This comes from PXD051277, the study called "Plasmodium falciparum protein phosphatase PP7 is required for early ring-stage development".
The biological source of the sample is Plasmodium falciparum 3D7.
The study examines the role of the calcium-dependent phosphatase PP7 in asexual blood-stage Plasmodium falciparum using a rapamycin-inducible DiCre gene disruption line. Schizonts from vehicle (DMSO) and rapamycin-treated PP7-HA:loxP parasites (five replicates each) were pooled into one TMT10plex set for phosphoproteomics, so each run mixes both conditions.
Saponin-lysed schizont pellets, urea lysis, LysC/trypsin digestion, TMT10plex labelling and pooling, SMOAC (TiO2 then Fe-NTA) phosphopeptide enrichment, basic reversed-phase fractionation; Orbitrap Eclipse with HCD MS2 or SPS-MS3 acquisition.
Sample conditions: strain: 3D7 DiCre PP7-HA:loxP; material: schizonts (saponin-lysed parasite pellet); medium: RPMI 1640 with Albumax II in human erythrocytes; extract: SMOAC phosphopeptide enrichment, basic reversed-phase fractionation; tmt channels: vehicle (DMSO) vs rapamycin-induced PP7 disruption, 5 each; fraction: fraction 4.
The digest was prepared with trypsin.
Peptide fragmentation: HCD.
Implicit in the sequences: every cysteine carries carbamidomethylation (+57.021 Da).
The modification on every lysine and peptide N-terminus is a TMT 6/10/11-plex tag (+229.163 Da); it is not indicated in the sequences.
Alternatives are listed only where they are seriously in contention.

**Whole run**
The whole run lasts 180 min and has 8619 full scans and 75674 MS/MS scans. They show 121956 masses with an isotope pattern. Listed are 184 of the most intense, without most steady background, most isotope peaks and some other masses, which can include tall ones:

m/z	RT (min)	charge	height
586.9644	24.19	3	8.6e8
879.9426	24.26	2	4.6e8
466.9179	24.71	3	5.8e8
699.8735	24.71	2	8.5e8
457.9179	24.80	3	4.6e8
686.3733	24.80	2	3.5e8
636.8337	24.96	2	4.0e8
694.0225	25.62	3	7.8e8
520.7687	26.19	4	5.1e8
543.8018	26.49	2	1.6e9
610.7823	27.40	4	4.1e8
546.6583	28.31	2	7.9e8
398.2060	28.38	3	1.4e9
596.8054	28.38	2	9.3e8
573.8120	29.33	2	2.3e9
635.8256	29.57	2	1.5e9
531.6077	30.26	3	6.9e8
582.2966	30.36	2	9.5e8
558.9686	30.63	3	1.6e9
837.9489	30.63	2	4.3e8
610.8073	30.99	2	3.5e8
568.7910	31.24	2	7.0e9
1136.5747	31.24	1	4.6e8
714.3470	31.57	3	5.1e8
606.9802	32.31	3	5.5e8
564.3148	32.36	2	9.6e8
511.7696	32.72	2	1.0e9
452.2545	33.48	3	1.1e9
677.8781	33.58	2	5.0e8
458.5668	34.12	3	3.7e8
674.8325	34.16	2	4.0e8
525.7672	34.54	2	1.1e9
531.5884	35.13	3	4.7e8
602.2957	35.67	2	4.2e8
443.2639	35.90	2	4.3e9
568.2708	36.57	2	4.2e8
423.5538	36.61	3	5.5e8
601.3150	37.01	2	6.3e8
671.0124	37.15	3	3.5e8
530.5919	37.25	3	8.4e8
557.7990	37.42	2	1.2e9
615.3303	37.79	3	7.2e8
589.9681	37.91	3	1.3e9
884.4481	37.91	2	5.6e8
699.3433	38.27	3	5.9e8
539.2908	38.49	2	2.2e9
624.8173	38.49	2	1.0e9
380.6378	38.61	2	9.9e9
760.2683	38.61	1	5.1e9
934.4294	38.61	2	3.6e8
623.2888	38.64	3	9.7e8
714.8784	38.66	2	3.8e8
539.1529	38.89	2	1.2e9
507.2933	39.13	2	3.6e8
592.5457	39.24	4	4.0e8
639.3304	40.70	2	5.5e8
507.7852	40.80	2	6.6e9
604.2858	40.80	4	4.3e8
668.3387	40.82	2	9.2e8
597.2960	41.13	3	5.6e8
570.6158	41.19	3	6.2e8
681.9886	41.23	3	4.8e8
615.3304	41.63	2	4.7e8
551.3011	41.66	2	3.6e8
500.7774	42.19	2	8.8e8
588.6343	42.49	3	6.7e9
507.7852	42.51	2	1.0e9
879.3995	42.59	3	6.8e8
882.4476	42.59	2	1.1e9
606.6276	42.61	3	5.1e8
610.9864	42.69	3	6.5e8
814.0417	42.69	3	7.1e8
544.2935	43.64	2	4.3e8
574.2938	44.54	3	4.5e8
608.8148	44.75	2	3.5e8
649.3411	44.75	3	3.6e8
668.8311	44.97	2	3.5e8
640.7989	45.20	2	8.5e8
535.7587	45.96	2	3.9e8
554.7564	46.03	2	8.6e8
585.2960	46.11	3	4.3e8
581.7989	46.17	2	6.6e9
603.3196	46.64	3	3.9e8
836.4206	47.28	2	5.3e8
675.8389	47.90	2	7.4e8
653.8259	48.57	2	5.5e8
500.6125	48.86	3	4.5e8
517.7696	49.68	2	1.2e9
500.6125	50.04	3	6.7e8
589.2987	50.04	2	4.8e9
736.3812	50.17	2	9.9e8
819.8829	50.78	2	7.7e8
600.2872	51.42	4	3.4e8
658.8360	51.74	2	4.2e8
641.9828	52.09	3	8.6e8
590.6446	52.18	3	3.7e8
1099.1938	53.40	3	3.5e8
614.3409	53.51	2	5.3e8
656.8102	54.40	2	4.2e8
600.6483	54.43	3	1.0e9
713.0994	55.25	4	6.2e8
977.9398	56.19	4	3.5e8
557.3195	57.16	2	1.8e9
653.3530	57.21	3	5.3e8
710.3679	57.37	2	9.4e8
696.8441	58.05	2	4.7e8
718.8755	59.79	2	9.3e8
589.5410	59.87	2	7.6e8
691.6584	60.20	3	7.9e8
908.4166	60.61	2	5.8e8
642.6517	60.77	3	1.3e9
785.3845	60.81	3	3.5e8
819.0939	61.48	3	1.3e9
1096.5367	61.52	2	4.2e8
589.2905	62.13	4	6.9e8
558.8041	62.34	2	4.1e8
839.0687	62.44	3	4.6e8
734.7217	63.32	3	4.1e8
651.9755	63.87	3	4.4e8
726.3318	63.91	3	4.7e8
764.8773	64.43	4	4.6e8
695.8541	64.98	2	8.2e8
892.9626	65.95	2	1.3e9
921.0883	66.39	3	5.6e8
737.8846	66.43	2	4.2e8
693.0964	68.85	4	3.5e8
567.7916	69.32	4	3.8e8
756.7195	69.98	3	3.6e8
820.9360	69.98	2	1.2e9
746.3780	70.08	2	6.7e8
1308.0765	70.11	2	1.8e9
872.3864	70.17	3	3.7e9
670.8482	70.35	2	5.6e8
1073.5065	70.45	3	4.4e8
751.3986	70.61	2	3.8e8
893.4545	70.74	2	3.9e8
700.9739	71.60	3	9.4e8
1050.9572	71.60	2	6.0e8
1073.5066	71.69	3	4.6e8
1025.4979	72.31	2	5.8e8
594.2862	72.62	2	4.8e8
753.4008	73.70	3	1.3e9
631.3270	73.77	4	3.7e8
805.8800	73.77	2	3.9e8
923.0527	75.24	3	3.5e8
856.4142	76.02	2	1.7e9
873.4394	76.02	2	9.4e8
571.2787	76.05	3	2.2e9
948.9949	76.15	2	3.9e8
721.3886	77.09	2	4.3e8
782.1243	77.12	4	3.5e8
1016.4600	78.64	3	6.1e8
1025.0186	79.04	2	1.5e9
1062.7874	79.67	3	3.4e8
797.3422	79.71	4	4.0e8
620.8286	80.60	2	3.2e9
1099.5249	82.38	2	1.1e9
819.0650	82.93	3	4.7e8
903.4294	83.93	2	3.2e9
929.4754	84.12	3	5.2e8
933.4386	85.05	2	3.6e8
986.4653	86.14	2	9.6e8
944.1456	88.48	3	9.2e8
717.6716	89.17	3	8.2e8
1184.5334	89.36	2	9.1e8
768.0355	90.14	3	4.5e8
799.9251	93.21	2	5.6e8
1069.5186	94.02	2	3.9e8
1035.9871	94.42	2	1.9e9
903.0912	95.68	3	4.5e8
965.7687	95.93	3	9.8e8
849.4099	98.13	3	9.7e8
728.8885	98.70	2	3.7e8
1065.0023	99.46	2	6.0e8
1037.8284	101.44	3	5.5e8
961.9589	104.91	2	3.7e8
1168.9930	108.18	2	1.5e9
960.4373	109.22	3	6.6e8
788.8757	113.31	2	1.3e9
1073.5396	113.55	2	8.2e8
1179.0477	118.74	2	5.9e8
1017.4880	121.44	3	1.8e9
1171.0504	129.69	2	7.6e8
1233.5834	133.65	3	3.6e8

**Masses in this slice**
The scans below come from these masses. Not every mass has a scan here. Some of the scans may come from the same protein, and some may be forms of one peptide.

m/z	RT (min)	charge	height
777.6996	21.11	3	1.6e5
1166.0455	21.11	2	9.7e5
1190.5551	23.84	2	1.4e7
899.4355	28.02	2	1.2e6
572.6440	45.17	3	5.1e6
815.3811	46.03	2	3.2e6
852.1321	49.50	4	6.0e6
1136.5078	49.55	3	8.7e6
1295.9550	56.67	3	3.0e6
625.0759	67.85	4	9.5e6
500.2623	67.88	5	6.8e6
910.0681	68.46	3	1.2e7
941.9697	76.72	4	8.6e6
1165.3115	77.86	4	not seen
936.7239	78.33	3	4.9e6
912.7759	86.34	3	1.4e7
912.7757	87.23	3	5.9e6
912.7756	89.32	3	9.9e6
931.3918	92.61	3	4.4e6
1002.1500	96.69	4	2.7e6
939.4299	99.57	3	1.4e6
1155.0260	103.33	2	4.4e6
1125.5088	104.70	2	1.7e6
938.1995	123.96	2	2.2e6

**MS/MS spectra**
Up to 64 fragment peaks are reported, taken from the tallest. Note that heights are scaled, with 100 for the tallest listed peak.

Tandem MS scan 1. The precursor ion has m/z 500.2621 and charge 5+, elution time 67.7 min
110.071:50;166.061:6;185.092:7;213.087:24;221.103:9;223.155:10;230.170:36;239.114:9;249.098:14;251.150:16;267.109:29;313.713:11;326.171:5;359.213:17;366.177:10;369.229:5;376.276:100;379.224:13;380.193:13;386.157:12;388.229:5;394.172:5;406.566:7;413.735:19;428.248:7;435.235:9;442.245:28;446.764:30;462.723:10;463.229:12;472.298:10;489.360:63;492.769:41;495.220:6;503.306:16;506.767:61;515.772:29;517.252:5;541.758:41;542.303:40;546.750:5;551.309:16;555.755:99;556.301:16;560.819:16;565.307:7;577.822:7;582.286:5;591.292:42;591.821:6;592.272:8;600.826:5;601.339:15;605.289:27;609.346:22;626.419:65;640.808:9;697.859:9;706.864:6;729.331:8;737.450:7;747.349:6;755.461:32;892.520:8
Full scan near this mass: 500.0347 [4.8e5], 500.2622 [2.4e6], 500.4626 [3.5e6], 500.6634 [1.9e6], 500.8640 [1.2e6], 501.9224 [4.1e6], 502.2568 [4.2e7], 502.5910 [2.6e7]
Candidate sequences: {"ELERS(ph)GEVAPDIHEHIK": 0.99}
Source protein: Survival motor neuron-like protein (PF3D7_0323500, O97304)
Fragment ions: 110.071 immonium H; 185.092 int. PD-CO; 213.087 int. PD; 223.155 int. IH-CO; 230.170 tag ion; 239.114 int. HE-CO; 249.098 int. HE-H2O; 251.150 int. IH; 267.109 int. HE; 313.713 y3(2+); 326.171 int. PDI; 359.213 b1; 366.177 int. DIH; 369.229 y4-H2O(2+); 376.276 y1; 379.224 b4(2+); 380.193 int. IHE; 406.566 y8(3+); 413.735 b5-H3PO4(2+); 442.245 b6-H3PO4(2+); 446.764 y5(2+); 462.723 b5(2+); 463.229 int. PDIH; 472.298 b2; 489.360 y2; 495.220 int. DIHE; 503.306 y6(2+); 506.767 b7-H3PO4(2+); 517.252 int. IHEH; 546.750 b7-H2O(2+); 555.755 b7(2+); 556.301 b8-H3PO4(2+); 560.819 y7(2+); 591.821 b9-H3PO4(2+); 592.272 int. PDIHE; 601.339 b3; 605.289 b8(2+); 609.346 y8(2+); 626.419 y3; 640.808 b9(2+); 697.859 b11-H3PO4(2+); 729.331 int. PDIHEH; 737.450 y4-H2O; 755.461 y4; 892.520 y5

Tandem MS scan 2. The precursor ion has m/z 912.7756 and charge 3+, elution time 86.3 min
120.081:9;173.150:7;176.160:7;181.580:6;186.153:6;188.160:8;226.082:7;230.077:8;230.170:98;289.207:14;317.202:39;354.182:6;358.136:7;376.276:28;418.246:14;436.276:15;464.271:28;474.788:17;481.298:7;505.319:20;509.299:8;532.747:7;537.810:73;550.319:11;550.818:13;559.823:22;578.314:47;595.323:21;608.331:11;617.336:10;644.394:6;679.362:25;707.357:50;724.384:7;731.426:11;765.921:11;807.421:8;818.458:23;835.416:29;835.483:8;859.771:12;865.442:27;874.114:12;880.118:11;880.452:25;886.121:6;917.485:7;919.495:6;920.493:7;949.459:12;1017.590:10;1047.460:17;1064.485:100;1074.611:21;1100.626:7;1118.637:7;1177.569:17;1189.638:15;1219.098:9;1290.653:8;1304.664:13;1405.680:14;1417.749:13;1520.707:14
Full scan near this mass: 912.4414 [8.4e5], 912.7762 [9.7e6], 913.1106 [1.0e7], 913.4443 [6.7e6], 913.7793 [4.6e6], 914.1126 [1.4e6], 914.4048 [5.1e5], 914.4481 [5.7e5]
Candidate sequences: {"SFNEQNDILDDTS(ph)LSSREK": 0.98}
Source protein: AP-1 complex subunit gamma, putative (PF3D7_1455500, Q8IKS3)
Fragment ions: 120.081 immonium F; 230.077 int. ND; 230.170 tag ion; 289.207 a1; 317.202 b1; 358.136 int. QND; 376.276 y1; 418.246 y5(2+); 436.276 a2; 464.271 b2; 474.788 y6(2+); 505.319 y2; 509.299 y7-H3PO4(2+); 550.319 a3; 559.823 y8-H3PO4(2+); 578.314 b3; 617.336 y9-H3PO4(2+); 644.394 y3-NH3; 679.362 a4; 707.357 b4; 731.426 y4-NH3; 807.421 a5; 818.458 y5-NH3; 835.416 b5; 835.483 y5; 880.118 precursor-H3PO4(3+); 880.452 precursor-H3PO4(3+) iso1; 949.459 b6; 1017.590 y7-H3PO4; 1047.460 b7-NH3; 1064.485 b7; 1118.637 y8-H3PO4; 1177.569 b8; 1290.653 b9; 1405.680 b10; 1520.707 b11

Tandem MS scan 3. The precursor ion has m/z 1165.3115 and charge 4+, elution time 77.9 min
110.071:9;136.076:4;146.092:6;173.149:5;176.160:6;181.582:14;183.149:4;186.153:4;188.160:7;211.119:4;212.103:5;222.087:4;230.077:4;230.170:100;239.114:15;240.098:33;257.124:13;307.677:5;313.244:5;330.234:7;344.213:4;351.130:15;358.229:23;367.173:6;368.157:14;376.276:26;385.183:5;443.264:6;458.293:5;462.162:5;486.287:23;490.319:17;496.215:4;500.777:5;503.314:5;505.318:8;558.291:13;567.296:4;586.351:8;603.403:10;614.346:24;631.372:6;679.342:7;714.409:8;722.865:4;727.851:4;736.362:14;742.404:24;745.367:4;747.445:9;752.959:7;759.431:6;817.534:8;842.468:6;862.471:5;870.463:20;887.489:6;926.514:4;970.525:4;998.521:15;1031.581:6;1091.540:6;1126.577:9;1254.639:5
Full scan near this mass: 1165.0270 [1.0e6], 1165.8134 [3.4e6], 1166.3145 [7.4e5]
Candidate sequences: {"QQQQQQQQQQQQNDDEEEPIYS(ph)DKNTDTLINK isolated at M+1": 0.75, "QQQQQQQQQQQQNDDEEEPIYSDKNT(ph)DTLINK isolated at M+1": 0.10}
Source protein: AP-1 complex subunit gamma, putative (PF3D7_1455500, Q8IKS3)
Fragment ions, taking the likeliest candidate: 136.076 immonium Y; 230.170 tag ion; 330.234 a1; 358.229 b1; 376.276 y1; 385.183 int. QQQ; 458.293 a2; 486.287 b2; 490.319 y2; 586.351 a3; 603.403 y3; 614.346 b3; 714.409 a4; 742.404 b4; 752.959 y9(2+); 817.534 y5; 842.468 a5; 870.463 b5; 926.514 y12-H3PO4(2+); 970.525 a6; 998.521 b6; 1031.581 y14-H3PO4(2+); 1126.577 b7; 1254.639 b8

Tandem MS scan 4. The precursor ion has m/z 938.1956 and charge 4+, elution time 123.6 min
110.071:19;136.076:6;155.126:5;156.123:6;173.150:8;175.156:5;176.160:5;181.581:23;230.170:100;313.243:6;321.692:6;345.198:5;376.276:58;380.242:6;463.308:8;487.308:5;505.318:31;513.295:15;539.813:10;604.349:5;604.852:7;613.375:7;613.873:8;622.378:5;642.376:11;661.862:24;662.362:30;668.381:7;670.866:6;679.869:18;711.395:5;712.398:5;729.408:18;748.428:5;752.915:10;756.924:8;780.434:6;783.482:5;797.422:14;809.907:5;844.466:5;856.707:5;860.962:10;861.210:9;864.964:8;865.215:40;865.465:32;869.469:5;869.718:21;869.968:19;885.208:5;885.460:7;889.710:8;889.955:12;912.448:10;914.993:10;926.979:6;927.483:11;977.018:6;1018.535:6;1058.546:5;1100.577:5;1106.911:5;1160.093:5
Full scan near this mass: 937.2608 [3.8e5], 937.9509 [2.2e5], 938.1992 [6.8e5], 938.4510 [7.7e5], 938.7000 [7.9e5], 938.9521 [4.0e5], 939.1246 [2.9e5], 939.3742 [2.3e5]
Candidate sequences: unassigned

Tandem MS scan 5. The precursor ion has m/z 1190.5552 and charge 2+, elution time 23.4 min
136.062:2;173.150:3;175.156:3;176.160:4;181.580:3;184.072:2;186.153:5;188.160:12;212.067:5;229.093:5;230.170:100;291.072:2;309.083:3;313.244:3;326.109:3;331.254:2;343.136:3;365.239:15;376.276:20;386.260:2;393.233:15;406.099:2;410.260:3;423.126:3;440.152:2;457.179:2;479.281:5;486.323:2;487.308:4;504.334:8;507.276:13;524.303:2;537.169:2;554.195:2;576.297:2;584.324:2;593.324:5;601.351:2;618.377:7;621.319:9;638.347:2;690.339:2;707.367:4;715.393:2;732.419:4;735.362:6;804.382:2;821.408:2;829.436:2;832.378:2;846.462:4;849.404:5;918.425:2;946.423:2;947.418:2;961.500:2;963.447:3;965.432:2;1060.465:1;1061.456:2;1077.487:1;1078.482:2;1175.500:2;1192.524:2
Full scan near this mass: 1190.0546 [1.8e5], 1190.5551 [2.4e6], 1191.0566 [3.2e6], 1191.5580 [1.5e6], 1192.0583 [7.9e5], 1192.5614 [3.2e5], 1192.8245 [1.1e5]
Candidate sequences: {"YNDGNNNGNNQNNGGNNK": 0.70}
Source protein: Uncharacterized protein (PF3D7_1474000, Q8IK98), if the peptide is right
Fragment ions: 229.093 int. NGG; 230.170 tag ion; 343.136 int. NNN; 365.239 a1; 376.276 y1; 393.233 b1; 479.281 a2; 507.276 b2; 1060.465 b8-H2O; 1061.456 b8-NH3; 1078.482 b8; 1175.500 b9-NH3; 1192.524 b9

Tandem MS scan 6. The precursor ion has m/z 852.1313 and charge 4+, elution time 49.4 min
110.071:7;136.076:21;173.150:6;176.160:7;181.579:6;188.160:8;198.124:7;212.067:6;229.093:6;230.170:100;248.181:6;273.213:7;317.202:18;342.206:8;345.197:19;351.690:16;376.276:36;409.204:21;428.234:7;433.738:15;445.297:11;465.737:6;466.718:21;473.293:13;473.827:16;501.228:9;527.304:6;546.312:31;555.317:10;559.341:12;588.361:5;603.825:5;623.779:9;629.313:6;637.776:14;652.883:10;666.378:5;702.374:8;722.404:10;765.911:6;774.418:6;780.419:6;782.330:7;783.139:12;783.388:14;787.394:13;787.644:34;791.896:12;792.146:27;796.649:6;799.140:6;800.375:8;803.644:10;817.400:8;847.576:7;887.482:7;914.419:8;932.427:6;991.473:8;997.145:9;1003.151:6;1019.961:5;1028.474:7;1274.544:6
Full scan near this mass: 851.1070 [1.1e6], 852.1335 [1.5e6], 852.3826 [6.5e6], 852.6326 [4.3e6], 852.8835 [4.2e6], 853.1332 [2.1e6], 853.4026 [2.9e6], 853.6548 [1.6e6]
Candidate sequences: {"SRNDDDS(ph)SGEYGS(ph)VQDENDVNKK": 0.60, "SRNDDDS(ph)SGEY(ph)GSVQDENDVNKK": 0.30, "SRNDDDSS(ph)GEYGS(ph)VQDENDVNKK": 0.05}
Source protein: Conserved oligomeric Golgi complex subunit 4, putative (PF3D7_0615800, C6KSZ9)
Fragment ions, taking the likeliest candidate: 136.076 immonium Y; 230.170 tag ion; 317.202 b1; 351.690 b4(2+); 376.276 y1; 409.204 b5(2+); 466.718 b6(2+); 473.827 y4(2+); 501.228 b7-H3PO4(2+); 588.361 y6(2+); 637.776 b10-H3PO4(2+); 652.883 y7(2+); 702.374 b4; 765.911 y9-NH3(2+); 774.418 y9(2+); 800.375 b5-NH3; 817.400 b5; 847.576 y3; 914.419 b6-H2O; 932.427 b6; 1274.544 b10-H3PO4

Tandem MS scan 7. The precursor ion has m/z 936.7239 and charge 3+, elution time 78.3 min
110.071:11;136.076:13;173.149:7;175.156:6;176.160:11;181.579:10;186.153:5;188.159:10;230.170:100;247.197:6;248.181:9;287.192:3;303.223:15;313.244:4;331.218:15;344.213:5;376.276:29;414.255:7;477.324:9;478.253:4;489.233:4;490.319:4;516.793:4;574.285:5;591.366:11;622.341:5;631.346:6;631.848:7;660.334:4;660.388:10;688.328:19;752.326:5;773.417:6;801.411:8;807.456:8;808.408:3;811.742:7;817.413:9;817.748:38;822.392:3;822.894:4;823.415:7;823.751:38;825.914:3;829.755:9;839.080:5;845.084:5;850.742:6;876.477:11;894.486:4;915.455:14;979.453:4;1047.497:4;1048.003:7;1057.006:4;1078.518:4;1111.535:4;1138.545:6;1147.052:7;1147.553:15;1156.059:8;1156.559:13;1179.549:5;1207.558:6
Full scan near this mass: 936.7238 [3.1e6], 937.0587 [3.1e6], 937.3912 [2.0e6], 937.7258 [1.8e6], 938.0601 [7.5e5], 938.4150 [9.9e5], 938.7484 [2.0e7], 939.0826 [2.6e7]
Candidate sequences: {"TM(ox)CNINY(ph)EGAT(ph)RSFS(ph)NTK": 0.70, "TM(ox)CNINY(ph)EGATRS(ph)FS(ph)NTK": 0.15, "TM(ox)CNINYEGAT(ph)RS(ph)FS(ph)NTK": 0.10}
Source protein: AP-1 complex subunit gamma, putative (PF3D7_1455500, Q8IKS3)
Fragment ions, taking the likeliest candidate: 136.076 immonium Y; 230.170 tag ion; 303.223 a1; 331.218 b1; 376.276 y1; 414.255 b2-CH4SO; 477.324 y2; 478.253 b2; 574.285 b3-CH4SO; 591.366 y3; 660.388 y4-H3PO4; 688.328 b4-CH4SO; 752.326 b4; 801.411 b5-CH4SO; 807.456 y5-H3PO4; 894.486 y6-H3PO4; 915.455 b6-CH4SO; 979.453 b6

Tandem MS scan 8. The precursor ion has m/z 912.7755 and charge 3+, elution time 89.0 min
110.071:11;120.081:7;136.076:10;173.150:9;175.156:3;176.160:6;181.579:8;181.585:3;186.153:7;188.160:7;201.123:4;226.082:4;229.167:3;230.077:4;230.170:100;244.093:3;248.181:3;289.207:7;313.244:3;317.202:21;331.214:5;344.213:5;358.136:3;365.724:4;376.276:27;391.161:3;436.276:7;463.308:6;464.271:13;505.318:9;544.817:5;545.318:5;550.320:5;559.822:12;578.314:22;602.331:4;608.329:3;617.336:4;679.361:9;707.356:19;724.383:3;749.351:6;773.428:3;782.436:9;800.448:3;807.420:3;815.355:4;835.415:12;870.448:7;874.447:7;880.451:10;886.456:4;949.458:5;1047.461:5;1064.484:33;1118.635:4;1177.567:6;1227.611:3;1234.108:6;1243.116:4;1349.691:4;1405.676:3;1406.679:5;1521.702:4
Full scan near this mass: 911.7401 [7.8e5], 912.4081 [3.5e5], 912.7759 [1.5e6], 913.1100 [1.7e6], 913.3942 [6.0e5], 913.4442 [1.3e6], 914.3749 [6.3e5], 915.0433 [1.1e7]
Same precursor as scan 2, but 3 min later. A modification may sit on another residue here, which would move the fragments between the two sites. Shared peaks include that scan's b4, b5, b6, b7, b8, b10, y1 and y2.
Candidate sequences: {"SFNEQNDILDDTSLSS(ph)REK": 0.55, "SFNEQNDILDDTS(ph)LSSREK": 0.20, "SFNEQNDILDDT(ph)SLSSREK": 0.15, "SFNEQNDILDDTSLS(ph)SREK": 0.10}
Source protein: AP-1 complex subunit gamma, putative (PF3D7_1455500, Q8IKS3)
Fragment ions, taking the likeliest candidate: 120.081 immonium F; 201.123 int. SL; 226.082 int. NE-H2O; 230.077 int. ND; 230.170 tag ion; 244.093 int. NE; 289.207 a1; 317.202 b1; 331.214 y3(2+); 358.136 int. QND; 365.724 y4-H3PO4(2+); 376.276 y1; 391.161 int. FNE; 436.276 a2; 464.271 b2; 505.318 y2; 550.320 a3; 559.822 y8-H3PO4(2+); 578.314 b3; 617.336 y9-H3PO4(2+); 679.361 a4; 707.356 b4; 807.420 a5; 835.415 b5; 949.458 b6; 1047.461 b7-NH3; 1064.484 b7; 1118.635 y8-H3PO4; 1177.567 b8; 1405.676 b10; 1406.679 b10 iso1

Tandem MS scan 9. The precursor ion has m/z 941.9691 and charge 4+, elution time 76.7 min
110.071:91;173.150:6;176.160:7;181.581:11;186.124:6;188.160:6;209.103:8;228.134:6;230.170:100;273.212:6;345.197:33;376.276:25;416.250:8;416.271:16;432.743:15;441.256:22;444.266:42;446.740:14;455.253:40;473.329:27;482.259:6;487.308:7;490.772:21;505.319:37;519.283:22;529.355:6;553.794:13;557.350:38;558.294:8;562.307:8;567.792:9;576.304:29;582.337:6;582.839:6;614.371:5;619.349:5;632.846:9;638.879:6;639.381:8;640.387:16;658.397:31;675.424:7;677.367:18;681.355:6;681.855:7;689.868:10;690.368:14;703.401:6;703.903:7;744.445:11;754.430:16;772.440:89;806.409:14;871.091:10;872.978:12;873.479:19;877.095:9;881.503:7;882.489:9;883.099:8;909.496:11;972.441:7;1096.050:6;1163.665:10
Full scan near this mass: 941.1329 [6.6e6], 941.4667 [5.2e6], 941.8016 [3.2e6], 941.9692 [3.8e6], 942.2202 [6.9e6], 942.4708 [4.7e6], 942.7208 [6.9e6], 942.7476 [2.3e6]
Candidate sequences: no reliable match

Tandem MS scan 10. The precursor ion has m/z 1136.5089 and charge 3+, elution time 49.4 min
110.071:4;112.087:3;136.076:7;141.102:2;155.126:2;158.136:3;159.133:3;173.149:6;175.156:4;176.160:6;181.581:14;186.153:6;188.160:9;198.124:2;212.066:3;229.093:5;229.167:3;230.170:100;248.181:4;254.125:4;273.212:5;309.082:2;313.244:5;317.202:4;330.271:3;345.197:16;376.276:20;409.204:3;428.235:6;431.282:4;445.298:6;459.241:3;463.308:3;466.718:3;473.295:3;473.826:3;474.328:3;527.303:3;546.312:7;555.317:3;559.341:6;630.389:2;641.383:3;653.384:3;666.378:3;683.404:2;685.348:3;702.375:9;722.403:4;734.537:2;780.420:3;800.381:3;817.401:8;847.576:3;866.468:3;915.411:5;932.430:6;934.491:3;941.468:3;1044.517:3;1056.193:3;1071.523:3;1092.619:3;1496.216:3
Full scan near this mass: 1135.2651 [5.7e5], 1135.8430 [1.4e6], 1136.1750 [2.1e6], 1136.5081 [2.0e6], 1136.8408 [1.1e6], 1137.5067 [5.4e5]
Candidate sequences: {"SRNDDDS(ph)SGEYGS(ph)VQDENDVNKK isolated at M+2": 0.15, "SRNDDDS(ph)S(ph)GEYGSVQDENDVNKK isolated at M+2": 0.15, "SRNDDDS(ph)SGEY(ph)GSVQDENDVNKK isolated at M+2": 0.15, "SRNDDDSS(ph)GEYGS(ph)VQDENDVNKK isolated at M+2": 0.15}
Source protein: Conserved oligomeric Golgi complex subunit 4, putative (PF3D7_0615800, C6KSZ9), if the peptide is right
Fragment ions, taking the likeliest candidate: 112.087 immonium R-NH3; 136.076 immonium Y; 230.170 tag ion; 317.202 b1; 376.276 y1; 409.204 b5(2+); 466.718 b6(2+); 473.826 y4(2+); 474.328 y4(2+) iso1; 685.348 b4-NH3; 702.375 b4; 800.381 b5-NH3; 817.401 b5; 847.576 y3; 932.430 b6

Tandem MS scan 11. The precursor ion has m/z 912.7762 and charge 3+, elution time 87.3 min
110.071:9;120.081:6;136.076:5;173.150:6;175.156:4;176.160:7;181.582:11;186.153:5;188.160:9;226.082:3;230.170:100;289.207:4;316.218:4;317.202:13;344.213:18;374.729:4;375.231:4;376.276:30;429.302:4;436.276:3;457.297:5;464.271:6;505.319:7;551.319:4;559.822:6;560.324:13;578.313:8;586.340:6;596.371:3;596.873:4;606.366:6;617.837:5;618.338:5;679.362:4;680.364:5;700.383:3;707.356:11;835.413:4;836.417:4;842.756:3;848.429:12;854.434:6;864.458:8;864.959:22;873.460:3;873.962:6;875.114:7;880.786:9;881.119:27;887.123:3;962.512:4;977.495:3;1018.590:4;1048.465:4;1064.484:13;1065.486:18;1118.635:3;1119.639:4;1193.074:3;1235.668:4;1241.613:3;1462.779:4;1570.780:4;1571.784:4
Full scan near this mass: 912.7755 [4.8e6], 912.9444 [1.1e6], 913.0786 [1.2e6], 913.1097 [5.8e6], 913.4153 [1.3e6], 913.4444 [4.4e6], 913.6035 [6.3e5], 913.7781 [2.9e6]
Candidate sequences: {"SFNEQNDILDDTS(ph)LSSREK": 0.40, "SFNEQNDILDDTSLS(ph)SREK": 0.30, "SFNEQNDILDDT(ph)SLSSREK": 0.20, "SFNEQNDILDDTSLSS(ph)REK": 0.10}
Source protein: AP-1 complex subunit gamma, putative (PF3D7_1455500, Q8IKS3)
Fragment ions, taking the likeliest candidate: 120.081 immonium F; 230.170 tag ion; 289.207 a1; 317.202 b1; 374.729 y4(2+); 376.276 y1; 436.276 a2; 464.271 b2; 505.319 y2; 559.822 y8-H3PO4(2+); 578.313 b3; 679.362 a4; 707.356 b4; 835.413 b5; 836.417 b5 iso1; 1064.484 b7; 1118.635 y8-H3PO4; 1119.639 y8-H3PO4 iso1

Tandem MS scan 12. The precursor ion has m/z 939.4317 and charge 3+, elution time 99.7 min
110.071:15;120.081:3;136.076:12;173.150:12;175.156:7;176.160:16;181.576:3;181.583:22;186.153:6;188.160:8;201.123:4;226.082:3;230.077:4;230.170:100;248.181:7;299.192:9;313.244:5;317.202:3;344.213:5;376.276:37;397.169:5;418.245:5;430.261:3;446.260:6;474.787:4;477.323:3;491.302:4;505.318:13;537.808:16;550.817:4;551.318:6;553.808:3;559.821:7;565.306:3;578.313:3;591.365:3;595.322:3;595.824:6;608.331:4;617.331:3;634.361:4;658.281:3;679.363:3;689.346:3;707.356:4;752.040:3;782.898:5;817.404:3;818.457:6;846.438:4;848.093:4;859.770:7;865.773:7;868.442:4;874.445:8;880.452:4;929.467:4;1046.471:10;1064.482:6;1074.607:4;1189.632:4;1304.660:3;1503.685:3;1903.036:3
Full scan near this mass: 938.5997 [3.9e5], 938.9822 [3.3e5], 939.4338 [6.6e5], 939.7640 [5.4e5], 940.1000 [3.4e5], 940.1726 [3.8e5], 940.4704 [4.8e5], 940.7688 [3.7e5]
Compared with scan 2, the neutral mass is about 79.97 Da heavier. The peaks in common include scan 2's y1, y2, y5(2+) and y6(2+). Moved by the same mass: that scan's b1 to 397.169, b3 to 658.281.
Candidate sequences: {"S(ph)FNEQNDILDDT(ph)SLSSREK": 0.50, "S(ph)FNEQNDILDDTS(ph)LSSREK": 0.45}
Source protein: AP-1 complex subunit gamma, putative (PF3D7_1455500, Q8IKS3)
Fragment ions, taking the likeliest candidate: 120.081 immonium F; 230.170 tag ion; 376.276 y1; 397.169 b1; 418.245 y5(2+); 446.260 b2-H3PO4; 474.787 y6(2+); 505.318 y2; 559.821 y8-H3PO4(2+); 617.331 y9-H3PO4(2+); 658.281 b3; 689.346 b4-H3PO4; 817.404 b5-H3PO4; 818.457 y5-NH3; 1046.471 b7-H3PO4

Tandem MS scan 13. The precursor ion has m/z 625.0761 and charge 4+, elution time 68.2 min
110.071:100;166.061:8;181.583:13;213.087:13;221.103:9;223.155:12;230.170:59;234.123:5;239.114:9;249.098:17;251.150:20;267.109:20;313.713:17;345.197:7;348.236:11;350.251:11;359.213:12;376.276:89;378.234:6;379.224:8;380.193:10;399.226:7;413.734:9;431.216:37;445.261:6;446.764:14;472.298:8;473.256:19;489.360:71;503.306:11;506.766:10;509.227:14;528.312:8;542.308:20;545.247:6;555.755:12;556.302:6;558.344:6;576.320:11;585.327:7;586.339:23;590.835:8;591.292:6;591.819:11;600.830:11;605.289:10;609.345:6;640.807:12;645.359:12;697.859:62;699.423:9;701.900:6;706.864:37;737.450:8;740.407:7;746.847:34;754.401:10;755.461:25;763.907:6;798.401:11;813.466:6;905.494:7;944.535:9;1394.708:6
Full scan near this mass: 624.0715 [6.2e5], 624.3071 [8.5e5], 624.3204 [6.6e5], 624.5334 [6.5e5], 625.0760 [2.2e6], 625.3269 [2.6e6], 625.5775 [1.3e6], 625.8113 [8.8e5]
Same neutral mass as scan 1, at another charge. Shared peaks include scan 1's b9(2+), y1, y2, y3(2+), y4, y5(2+), y6(2+) and y8(2+).
Candidate sequences: {"ELERS(ph)GEVAPDIHEHIK": 0.99}
Source protein: Survival motor neuron-like protein (PF3D7_0323500, O97304)
Fragment ions: 110.071 immonium H; 213.087 int. PD; 223.155 int. IH-CO; 230.170 tag ion; 239.114 int. HE-CO; 249.098 int. HE-H2O; 251.150 int. IH; 267.109 int. HE; 313.713 y3(2+); 359.213 b1; 376.276 y1; 378.234 y4(2+); 379.224 b4(2+); 380.193 int. IHE; 413.734 b5-H3PO4(2+); 446.764 y5(2+); 472.298 b2; 489.360 y2; 503.306 y6(2+); 506.766 b7-H3PO4(2+); 555.755 b7(2+); 556.302 b8-H3PO4(2+); 591.819 b9-H3PO4(2+); 600.830 y8-NH3(2+); 605.289 b8(2+); 609.345 y8(2+); 640.807 b9(2+); 697.859 b11-H3PO4(2+); 737.450 y4-H2O; 740.407 b4-NH3; 746.847 b11(2+); 754.401 b12-H3PO4(2+); 755.461 y4; 1394.708 b11-H3PO4

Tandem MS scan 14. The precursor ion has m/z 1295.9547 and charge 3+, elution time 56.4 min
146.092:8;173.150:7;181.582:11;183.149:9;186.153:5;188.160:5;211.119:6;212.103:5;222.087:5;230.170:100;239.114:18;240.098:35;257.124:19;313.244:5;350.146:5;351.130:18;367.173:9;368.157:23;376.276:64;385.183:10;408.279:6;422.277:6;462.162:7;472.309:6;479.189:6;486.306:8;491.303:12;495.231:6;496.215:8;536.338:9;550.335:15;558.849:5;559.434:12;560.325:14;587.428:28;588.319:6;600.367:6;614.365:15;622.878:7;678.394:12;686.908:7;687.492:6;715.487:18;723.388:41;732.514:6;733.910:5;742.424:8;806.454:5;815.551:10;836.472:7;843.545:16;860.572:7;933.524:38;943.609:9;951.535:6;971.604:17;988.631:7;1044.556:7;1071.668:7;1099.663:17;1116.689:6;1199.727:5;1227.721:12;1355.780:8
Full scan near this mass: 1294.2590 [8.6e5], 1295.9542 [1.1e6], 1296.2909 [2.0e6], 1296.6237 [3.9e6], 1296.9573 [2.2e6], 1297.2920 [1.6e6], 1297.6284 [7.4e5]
Candidate sequences: {"KQQQQQQQQQQQQNDDEEEPIYS(ph)DK": 0.99}
Source protein: AP-1 complex subunit gamma, putative (PF3D7_1455500, Q8IKS3)
Fragment ions: 230.170 tag ion; 257.124 int. QQ; 376.276 y1; 385.183 int. QQQ; 422.277 b3(2+); 486.306 b4(2+); 491.303 y2; 550.335 b5(2+); 559.434 a1; 560.325 y3-H3PO4; 587.428 b1; 614.365 b6(2+); 678.394 b7(2+); 687.492 a2; 715.487 b2; 723.388 y4-H3PO4; 733.910 b8-NH3(2+); 742.424 b8(2+); 806.454 b9(2+); 815.551 a3; 836.472 y5-H3PO4; 843.545 b3; 933.524 y6-H3PO4; 943.609 a4; 971.604 b4; 1071.668 a5; 1099.663 b5; 1199.727 a6; 1227.721 b6; 1355.780 b7

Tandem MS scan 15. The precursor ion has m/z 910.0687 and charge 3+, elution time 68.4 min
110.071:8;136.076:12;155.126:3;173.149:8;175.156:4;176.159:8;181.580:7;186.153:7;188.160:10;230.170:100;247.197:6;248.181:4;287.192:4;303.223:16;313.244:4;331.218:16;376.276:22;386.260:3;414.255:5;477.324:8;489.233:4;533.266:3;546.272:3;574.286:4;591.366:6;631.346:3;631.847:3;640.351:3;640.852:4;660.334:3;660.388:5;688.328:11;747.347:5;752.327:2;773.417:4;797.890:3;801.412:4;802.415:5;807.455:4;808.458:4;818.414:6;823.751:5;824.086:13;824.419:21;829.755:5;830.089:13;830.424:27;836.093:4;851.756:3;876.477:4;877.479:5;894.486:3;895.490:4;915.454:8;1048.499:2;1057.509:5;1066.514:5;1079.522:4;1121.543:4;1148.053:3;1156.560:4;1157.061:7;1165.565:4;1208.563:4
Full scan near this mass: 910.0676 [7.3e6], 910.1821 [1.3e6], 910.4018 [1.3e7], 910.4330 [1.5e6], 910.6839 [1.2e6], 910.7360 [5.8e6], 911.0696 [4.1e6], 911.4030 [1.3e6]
Candidate sequences: {"TM(ox)CNINY(ph)EGATRSFS(ph)NTK": 0.85, "TM(ox)CNINYEGAT(ph)RSFS(ph)NTK": 0.05}
Source protein: AP-1 complex subunit gamma, putative (PF3D7_1455500, Q8IKS3)
Fragment ions, taking the likeliest candidate: 136.076 immonium Y; 230.170 tag ion; 303.223 a1; 331.218 b1; 376.276 y1; 414.255 b2-CH4SO; 477.324 y2; 574.286 b3-CH4SO; 591.366 y3; 640.351 y10-H3PO4(2+); 640.852 y10-H3PO4(2+) iso1; 660.388 y4-H3PO4; 688.328 b4-CH4SO; 752.327 b4; 801.412 b5-CH4SO; 807.455 y5-H3PO4; 808.458 y5-H3PO4 iso1; 894.486 y6-H3PO4; 915.454 b6-CH4SO

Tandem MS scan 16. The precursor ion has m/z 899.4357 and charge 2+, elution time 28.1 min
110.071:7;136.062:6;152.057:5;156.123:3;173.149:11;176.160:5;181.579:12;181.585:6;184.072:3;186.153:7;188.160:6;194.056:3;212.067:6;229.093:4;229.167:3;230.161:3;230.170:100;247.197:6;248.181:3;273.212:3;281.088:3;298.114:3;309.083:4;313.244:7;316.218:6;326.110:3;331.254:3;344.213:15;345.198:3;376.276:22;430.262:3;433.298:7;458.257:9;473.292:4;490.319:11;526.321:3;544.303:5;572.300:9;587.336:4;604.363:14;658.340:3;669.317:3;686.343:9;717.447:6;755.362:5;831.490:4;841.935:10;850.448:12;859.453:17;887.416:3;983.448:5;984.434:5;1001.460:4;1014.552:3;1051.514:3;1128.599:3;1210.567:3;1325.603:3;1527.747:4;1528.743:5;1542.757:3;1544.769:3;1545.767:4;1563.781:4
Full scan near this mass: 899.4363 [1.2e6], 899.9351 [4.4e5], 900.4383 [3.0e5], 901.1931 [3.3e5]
Candidate sequences: {"NNNNS(ph)NNINNK": 0.99}
Source protein: Serine/threonine protein kinase, putative (PF3D7_0214600, O96226)
Fragment ions: 230.170 tag ion; 316.218 a1; 344.213 b1; 376.276 y1; 430.262 a2; 458.257 b2; 473.292 y2-NH3; 490.319 y2; 544.303 a3; 572.300 b3; 587.336 y3-NH3; 604.363 y3; 669.317 b4-NH3; 686.343 b4; 717.447 y4; 755.362 b5-H3PO4; 831.490 y5; 850.448 precursor-H3PO4(2+); 983.448 b7-H3PO4; 1014.552 y7-H3PO4; 1128.599 y8-H3PO4

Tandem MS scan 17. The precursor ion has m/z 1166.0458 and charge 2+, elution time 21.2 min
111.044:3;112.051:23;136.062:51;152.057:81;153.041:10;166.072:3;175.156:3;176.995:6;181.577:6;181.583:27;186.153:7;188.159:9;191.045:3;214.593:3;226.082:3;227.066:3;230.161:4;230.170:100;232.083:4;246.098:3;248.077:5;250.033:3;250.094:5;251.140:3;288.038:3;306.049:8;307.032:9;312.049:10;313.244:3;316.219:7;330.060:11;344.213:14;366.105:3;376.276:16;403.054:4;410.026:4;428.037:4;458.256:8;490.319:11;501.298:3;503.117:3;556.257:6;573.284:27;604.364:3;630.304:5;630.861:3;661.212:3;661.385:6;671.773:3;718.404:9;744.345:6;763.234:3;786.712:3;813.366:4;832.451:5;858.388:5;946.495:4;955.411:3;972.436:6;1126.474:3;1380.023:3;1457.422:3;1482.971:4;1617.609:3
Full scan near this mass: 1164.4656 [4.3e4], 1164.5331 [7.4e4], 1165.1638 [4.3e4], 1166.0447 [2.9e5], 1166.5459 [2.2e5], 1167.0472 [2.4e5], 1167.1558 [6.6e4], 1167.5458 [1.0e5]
Candidate sequences: {"NNDGNNNGNNQNNGGNNK": 0.99}
Source protein: Uncharacterized protein (PF3D7_1474000, Q8IK98)
Fragment ions: 230.170 tag ion; 316.219 a1; 344.213 b1; 376.276 y1; 458.256 b2; 490.319 y2; 556.257 b3-NH3; 573.284 b3; 604.364 y3; 630.304 b4; 661.385 y4; 718.404 y5; 744.345 b5; 832.451 y6; 858.388 b6; 946.495 y7; 955.411 b7-NH3; 972.436 b7; 1126.474 b9-NH3

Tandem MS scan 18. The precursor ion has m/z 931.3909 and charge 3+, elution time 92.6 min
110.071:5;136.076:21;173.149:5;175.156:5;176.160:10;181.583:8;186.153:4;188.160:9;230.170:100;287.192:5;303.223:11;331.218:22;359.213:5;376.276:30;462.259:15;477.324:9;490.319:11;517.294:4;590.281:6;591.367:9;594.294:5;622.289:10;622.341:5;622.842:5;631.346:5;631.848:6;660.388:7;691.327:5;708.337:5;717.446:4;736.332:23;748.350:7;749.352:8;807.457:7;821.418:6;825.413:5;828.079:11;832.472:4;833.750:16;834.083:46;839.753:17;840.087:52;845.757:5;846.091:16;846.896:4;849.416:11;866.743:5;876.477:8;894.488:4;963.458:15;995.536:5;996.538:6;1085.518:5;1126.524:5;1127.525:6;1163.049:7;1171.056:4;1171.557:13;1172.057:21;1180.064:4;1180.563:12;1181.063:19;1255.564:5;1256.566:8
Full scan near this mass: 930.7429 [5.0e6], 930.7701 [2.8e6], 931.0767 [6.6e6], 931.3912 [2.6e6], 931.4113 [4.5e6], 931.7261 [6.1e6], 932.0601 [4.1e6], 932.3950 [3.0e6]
Compared with scan 15, the neutral mass is about 63.97 Da heavier. The peaks in common include that scan's b1, y1, y2 and y3.
Candidate sequences: {"TMCNINYEGAT(ph)RS(ph)FS(ph)NTK": 0.85, "TMCNINY(ph)EGAT(ph)RSFS(ph)NTK": 0.05}
Source protein: AP-1 complex subunit gamma, putative (PF3D7_1455500, Q8IKS3)
Fragment ions, taking the likeliest candidate: 136.076 immonium Y; 230.170 tag ion; 303.223 a1; 331.218 b1; 376.276 y1; 462.259 b2; 477.324 y2; 591.367 y3; 594.294 a3; 622.289 b3; 660.388 y4-H3PO4; 708.337 a4; 736.332 b4; 807.457 y5-H3PO4; 821.418 a5; 849.416 b5; 963.458 b6; 1126.524 b7; 1127.525 b7 iso1; 1255.564 b8; 1256.566 b8 iso1

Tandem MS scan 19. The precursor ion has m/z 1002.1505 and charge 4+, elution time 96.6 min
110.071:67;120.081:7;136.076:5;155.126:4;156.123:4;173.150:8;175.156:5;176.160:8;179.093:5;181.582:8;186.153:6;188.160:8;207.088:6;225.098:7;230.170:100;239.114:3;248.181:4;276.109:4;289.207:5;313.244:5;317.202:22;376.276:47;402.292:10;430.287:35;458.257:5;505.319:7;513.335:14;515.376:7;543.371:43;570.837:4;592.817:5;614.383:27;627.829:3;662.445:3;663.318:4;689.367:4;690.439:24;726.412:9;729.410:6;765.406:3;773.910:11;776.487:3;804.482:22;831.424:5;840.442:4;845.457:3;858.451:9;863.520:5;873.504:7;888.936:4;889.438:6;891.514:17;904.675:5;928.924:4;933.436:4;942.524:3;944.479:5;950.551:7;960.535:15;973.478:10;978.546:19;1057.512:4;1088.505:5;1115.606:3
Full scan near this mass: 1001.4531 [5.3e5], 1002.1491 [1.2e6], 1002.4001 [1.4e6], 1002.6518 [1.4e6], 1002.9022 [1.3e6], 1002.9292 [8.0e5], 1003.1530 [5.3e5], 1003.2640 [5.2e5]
Candidate sequences: {"SLIFNSSHS(ph)S(ph)NS(ph)GCS(ph)DDDTKDDEDTHK": 0.95}
Source protein: Conserved oligomeric Golgi complex subunit 4, putative (PF3D7_0615800, C6KSZ9)
Fragment ions: 110.071 immonium H; 120.081 immonium F; 207.088 int. SH-H2O; 225.098 int. SH; 230.170 tag ion; 239.114 int. TH; 289.207 a1; 317.202 b1; 376.276 y1; 402.292 a2; 430.287 b2; 513.335 y2; 515.376 a3; 543.371 b3; 592.817 b9-H3PO4(2+); 614.383 y3; 662.445 a4; 689.367 int. DDTK; 690.439 b4; 729.410 y4; 773.910 y9(2+); 776.487 a5; 804.482 b5; 831.424 y10(2+); 840.442 y5-H2O; 858.451 y5; 863.520 a6; 873.504 b6-H2O; 888.936 y11(2+); 889.438 y11(2+) iso1; 891.514 b6; 950.551 a7; 960.535 b7-H2O; 973.478 y6; 978.546 b7; 1088.505 y7; 1115.606 b8

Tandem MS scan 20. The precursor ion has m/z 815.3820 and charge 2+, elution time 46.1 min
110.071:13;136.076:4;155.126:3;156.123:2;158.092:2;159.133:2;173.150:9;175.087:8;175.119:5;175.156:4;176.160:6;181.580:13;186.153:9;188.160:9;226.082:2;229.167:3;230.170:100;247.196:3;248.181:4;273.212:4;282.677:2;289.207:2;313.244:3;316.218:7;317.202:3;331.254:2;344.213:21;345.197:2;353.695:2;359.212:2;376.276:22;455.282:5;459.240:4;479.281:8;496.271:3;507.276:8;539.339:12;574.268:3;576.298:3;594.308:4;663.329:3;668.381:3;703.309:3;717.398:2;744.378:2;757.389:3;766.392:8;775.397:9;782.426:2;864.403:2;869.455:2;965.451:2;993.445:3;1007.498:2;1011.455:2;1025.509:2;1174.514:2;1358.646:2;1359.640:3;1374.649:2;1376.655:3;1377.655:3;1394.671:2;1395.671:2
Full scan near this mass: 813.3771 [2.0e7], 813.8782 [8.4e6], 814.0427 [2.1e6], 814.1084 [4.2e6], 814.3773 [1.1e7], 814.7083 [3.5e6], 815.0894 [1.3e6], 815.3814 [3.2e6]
Candidate sequences: {"NYSS(ph)SNEYK": 0.90}
Source protein: CX3CL1-binding protein 2 (CBP2, Q8IEJ0)
Fragment ions: 136.076 immonium Y; 230.170 tag ion; 316.218 a1; 344.213 b1; 376.276 y1; 479.281 a2; 507.276 b2; 539.339 y2; 576.298 b3-H2O; 594.308 b3; 663.329 b4-H3PO4; 668.381 y3; 766.392 precursor-H3PO4(2+); 782.426 y4; 864.403 b6-H3PO4; 869.455 y5; 993.445 b7-H3PO4; 1025.509 y7-H3PO4

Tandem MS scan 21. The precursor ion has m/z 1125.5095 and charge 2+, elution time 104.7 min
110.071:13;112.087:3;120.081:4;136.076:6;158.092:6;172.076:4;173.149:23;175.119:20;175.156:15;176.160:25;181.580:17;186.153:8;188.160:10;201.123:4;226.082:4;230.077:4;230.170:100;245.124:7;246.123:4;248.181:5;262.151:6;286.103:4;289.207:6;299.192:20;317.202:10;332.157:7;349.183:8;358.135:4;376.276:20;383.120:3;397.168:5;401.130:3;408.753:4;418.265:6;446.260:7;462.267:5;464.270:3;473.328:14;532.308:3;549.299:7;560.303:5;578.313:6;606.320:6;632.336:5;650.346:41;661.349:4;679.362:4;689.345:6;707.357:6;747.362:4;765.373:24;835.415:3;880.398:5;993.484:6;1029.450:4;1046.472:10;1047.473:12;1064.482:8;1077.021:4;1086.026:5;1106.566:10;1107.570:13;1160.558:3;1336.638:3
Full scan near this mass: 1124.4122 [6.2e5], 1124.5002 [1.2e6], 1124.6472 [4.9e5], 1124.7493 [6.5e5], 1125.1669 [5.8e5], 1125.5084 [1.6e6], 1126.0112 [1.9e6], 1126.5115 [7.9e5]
Candidate sequences: {"S(ph)FNEQNDILDDTSLSSR": 0.99}
Source protein: AP-1 complex subunit gamma, putative (PF3D7_1455500, Q8IKS3)
Fragment ions: 112.087 immonium R-NH3; 120.081 immonium F; 158.092 y1-NH3; 175.119 y1; 230.170 tag ion; 245.124 y2-NH3; 262.151 y2; 332.157 y3-NH3; 349.183 y3; 358.135 int. QND; 397.168 b1; 446.260 b2-H3PO4; 462.267 y4; 549.299 y5; 560.303 b3-H3PO4; 632.336 y6-H2O; 650.346 y6; 689.345 b4-H3PO4; 747.362 y7-H2O; 765.373 y7; 880.398 y8; 993.484 y9; 1046.472 b7-H3PO4; 1047.473 b7-H3PO4 iso1; 1106.566 y10; 1107.570 y10 iso1

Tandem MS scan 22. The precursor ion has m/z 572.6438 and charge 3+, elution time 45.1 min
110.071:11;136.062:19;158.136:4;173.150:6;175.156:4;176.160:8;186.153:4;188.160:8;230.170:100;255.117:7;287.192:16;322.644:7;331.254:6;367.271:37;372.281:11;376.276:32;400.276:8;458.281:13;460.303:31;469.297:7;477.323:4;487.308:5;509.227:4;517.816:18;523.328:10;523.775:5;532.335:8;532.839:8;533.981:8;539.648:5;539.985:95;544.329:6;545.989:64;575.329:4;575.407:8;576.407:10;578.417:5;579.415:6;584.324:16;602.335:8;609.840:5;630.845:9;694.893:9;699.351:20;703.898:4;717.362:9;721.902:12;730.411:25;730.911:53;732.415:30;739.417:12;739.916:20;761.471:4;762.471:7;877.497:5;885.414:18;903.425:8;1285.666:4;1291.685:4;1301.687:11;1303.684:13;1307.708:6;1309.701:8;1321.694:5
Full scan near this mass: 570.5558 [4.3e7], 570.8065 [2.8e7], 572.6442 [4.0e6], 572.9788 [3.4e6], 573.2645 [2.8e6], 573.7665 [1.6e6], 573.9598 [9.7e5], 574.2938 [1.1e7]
Candidate sequences: {"GIS(ph)DDADKK": 0.99}
Source protein: Conserved oligomeric Golgi complex subunit 4, putative (PF3D7_0615800, C6KSZ9)
Fragment ions: 230.170 tag ion; 287.192 b1; 367.271 y2(2+); 372.281 a2; 376.276 y1; 400.276 b2; 460.303 y4(2+); 469.297 b3-H3PO4; 517.816 y5(2+); 539.985 precursor-H3PO4(3+); 544.329 int. ADK; 575.329 y6(2+); 584.324 b4-H3PO4; 609.840 y7-H3PO4(2+); 699.351 b5-H3PO4; 885.414 b7-H3PO4

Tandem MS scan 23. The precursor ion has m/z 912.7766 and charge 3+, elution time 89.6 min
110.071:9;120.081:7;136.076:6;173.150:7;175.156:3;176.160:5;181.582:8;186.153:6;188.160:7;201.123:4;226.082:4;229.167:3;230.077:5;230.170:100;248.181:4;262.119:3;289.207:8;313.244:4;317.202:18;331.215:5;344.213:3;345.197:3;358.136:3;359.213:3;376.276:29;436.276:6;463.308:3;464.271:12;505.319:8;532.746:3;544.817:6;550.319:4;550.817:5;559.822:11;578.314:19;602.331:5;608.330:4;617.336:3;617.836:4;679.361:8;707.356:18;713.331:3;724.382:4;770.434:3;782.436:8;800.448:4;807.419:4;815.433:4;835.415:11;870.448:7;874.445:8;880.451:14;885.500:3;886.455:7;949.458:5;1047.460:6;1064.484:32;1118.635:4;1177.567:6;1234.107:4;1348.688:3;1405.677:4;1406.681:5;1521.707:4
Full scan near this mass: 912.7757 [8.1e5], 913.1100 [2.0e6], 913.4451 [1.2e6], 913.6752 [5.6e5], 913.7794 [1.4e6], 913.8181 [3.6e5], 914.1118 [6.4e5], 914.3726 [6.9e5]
Candidate sequences: {"SFNEQNDILDDTS(ph)LSSREK": 0.30, "SFNEQNDILDDT(ph)SLSSREK": 0.25, "SFNEQNDILDDTSLSS(ph)REK": 0.20, "SFNEQNDILDDTSLS(ph)SREK": 0.20}
Source protein: AP-1 complex subunit gamma, putative (PF3D7_1455500, Q8IKS3)
Fragment ions, taking the likeliest candidate: 120.081 immonium F; 201.123 int. LS; 230.077 int. ND; 230.170 tag ion; 262.119 int. FN; 289.207 a1; 317.202 b1; 331.215 y3(2+); 358.136 int. QND; 376.276 y1; 436.276 a2; 464.271 b2; 505.319 y2; 550.319 a3; 559.822 y8-H3PO4(2+); 578.314 b3; 617.336 y9-H3PO4(2+); 617.836 y9-H3PO4(2+) iso1; 679.361 a4; 707.356 b4; 807.419 a5; 835.415 b5; 949.458 b6; 1047.460 b7-NH3; 1064.484 b7; 1118.635 y8-H3PO4; 1177.567 b8; 1348.688 y10-H3PO4; 1405.677 b10; 1406.681 b10 iso1

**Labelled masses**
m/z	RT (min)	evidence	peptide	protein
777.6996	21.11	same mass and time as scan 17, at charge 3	NNDGNNNGNNQNNGGNNK	Uncharacterized protein (Q8IK98)
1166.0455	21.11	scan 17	NNDGNNNGNNQNNGGNNK	Uncharacterized protein (Q8IK98)
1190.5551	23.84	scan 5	YNDGNNNGNNQNNGGNNK (uncertain)	Uncharacterized protein (Q8IK98), if the peptide is right
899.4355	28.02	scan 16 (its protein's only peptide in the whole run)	NNNNS(ph)NNINNK	Serine/threonine protein kinase, putative (O96226) (rests on one peptide)
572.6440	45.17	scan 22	GIS(ph)DDADKK	Conserved oligomeric Golgi complex subunit 4, putative (C6KSZ9)
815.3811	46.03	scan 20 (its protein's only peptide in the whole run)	NYSS(ph)SNEYK	CBP2 (rests on one peptide)
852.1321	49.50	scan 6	SRNDDDS(ph)SGEYGS(ph)VQDENDVNKK (site uncertain)	Conserved oligomeric Golgi complex subunit 4, putative (C6KSZ9)
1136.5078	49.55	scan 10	SRNDDDS(ph)SGEYGS(ph)VQDENDVNKK isolated at M+2 (only a guess)	Conserved oligomeric Golgi complex subunit 4, putative (C6KSZ9), if the peptide is right
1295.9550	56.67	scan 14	KQQQQQQQQQQQQNDDEEEPIYS(ph)DK	AP-1 complex subunit gamma, putative (Q8IKS3)
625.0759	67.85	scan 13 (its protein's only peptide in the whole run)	ELERS(ph)GEVAPDIHEHIK	Survival motor neuron-like protein (O97304) (rests on one peptide)
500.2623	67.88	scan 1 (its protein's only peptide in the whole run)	ELERS(ph)GEVAPDIHEHIK	Survival motor neuron-like protein (O97304) (rests on one peptide)
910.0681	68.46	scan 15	TM(ox)CNINY(ph)EGATRSFS(ph)NTK (site uncertain)	AP-1 complex subunit gamma, putative (Q8IKS3)
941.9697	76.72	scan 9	unassigned	-
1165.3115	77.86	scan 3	QQQQQQQQQQQQNDDEEEPIYS(ph)DKNTDTLINK isolated at M+1 (site uncertain)	AP-1 complex subunit gamma, putative (Q8IKS3)
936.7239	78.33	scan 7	TM(ox)CNINY(ph)EGAT(ph)RSFS(ph)NTK (site uncertain)	AP-1 complex subunit gamma, putative (Q8IKS3)
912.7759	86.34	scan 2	SFNEQNDILDDTS(ph)LSSREK	AP-1 complex subunit gamma, putative (Q8IKS3)
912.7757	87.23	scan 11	SFNEQNDILDDTS(ph)LSSREK (site uncertain)	AP-1 complex subunit gamma, putative (Q8IKS3)
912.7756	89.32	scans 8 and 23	SFNEQNDILDDTSLSS(ph)REK (site uncertain)	AP-1 complex subunit gamma, putative (Q8IKS3)
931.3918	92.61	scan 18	TMCNINYEGAT(ph)RS(ph)FS(ph)NTK (site uncertain)	AP-1 complex subunit gamma, putative (Q8IKS3)
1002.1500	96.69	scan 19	SLIFNSSHS(ph)S(ph)NS(ph)GCS(ph)DDDTKDDEDTHK	Conserved oligomeric Golgi complex subunit 4, putative (C6KSZ9)
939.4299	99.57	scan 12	S(ph)FNEQNDILDDT(ph)SLSSREK (site uncertain)	AP-1 complex subunit gamma, putative (Q8IKS3)
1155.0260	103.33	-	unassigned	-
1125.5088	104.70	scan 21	S(ph)FNEQNDILDDTSLSSR	AP-1 complex subunit gamma, putative (Q8IKS3)
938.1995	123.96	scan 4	unassigned	-

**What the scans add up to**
- Scans 2, 3, 7, 8, 11, 12, 14, 15, 18, 21 and 23: 5 peptides of AP-1 complex subunit gamma, putative (PF3D7_1455500, Q8IKS3). These scans cover residues 292-328 and 771-803 of its 1081 residues.
- Scans 6, 19 and 22: 3 peptides of Conserved oligomeric Golgi complex subunit 4, putative (PF3D7_0615800, C6KSZ9). These scans cover residues 3-29, 286-308 and 880-888 of its 1185 residues. Scan 10 may belong here too.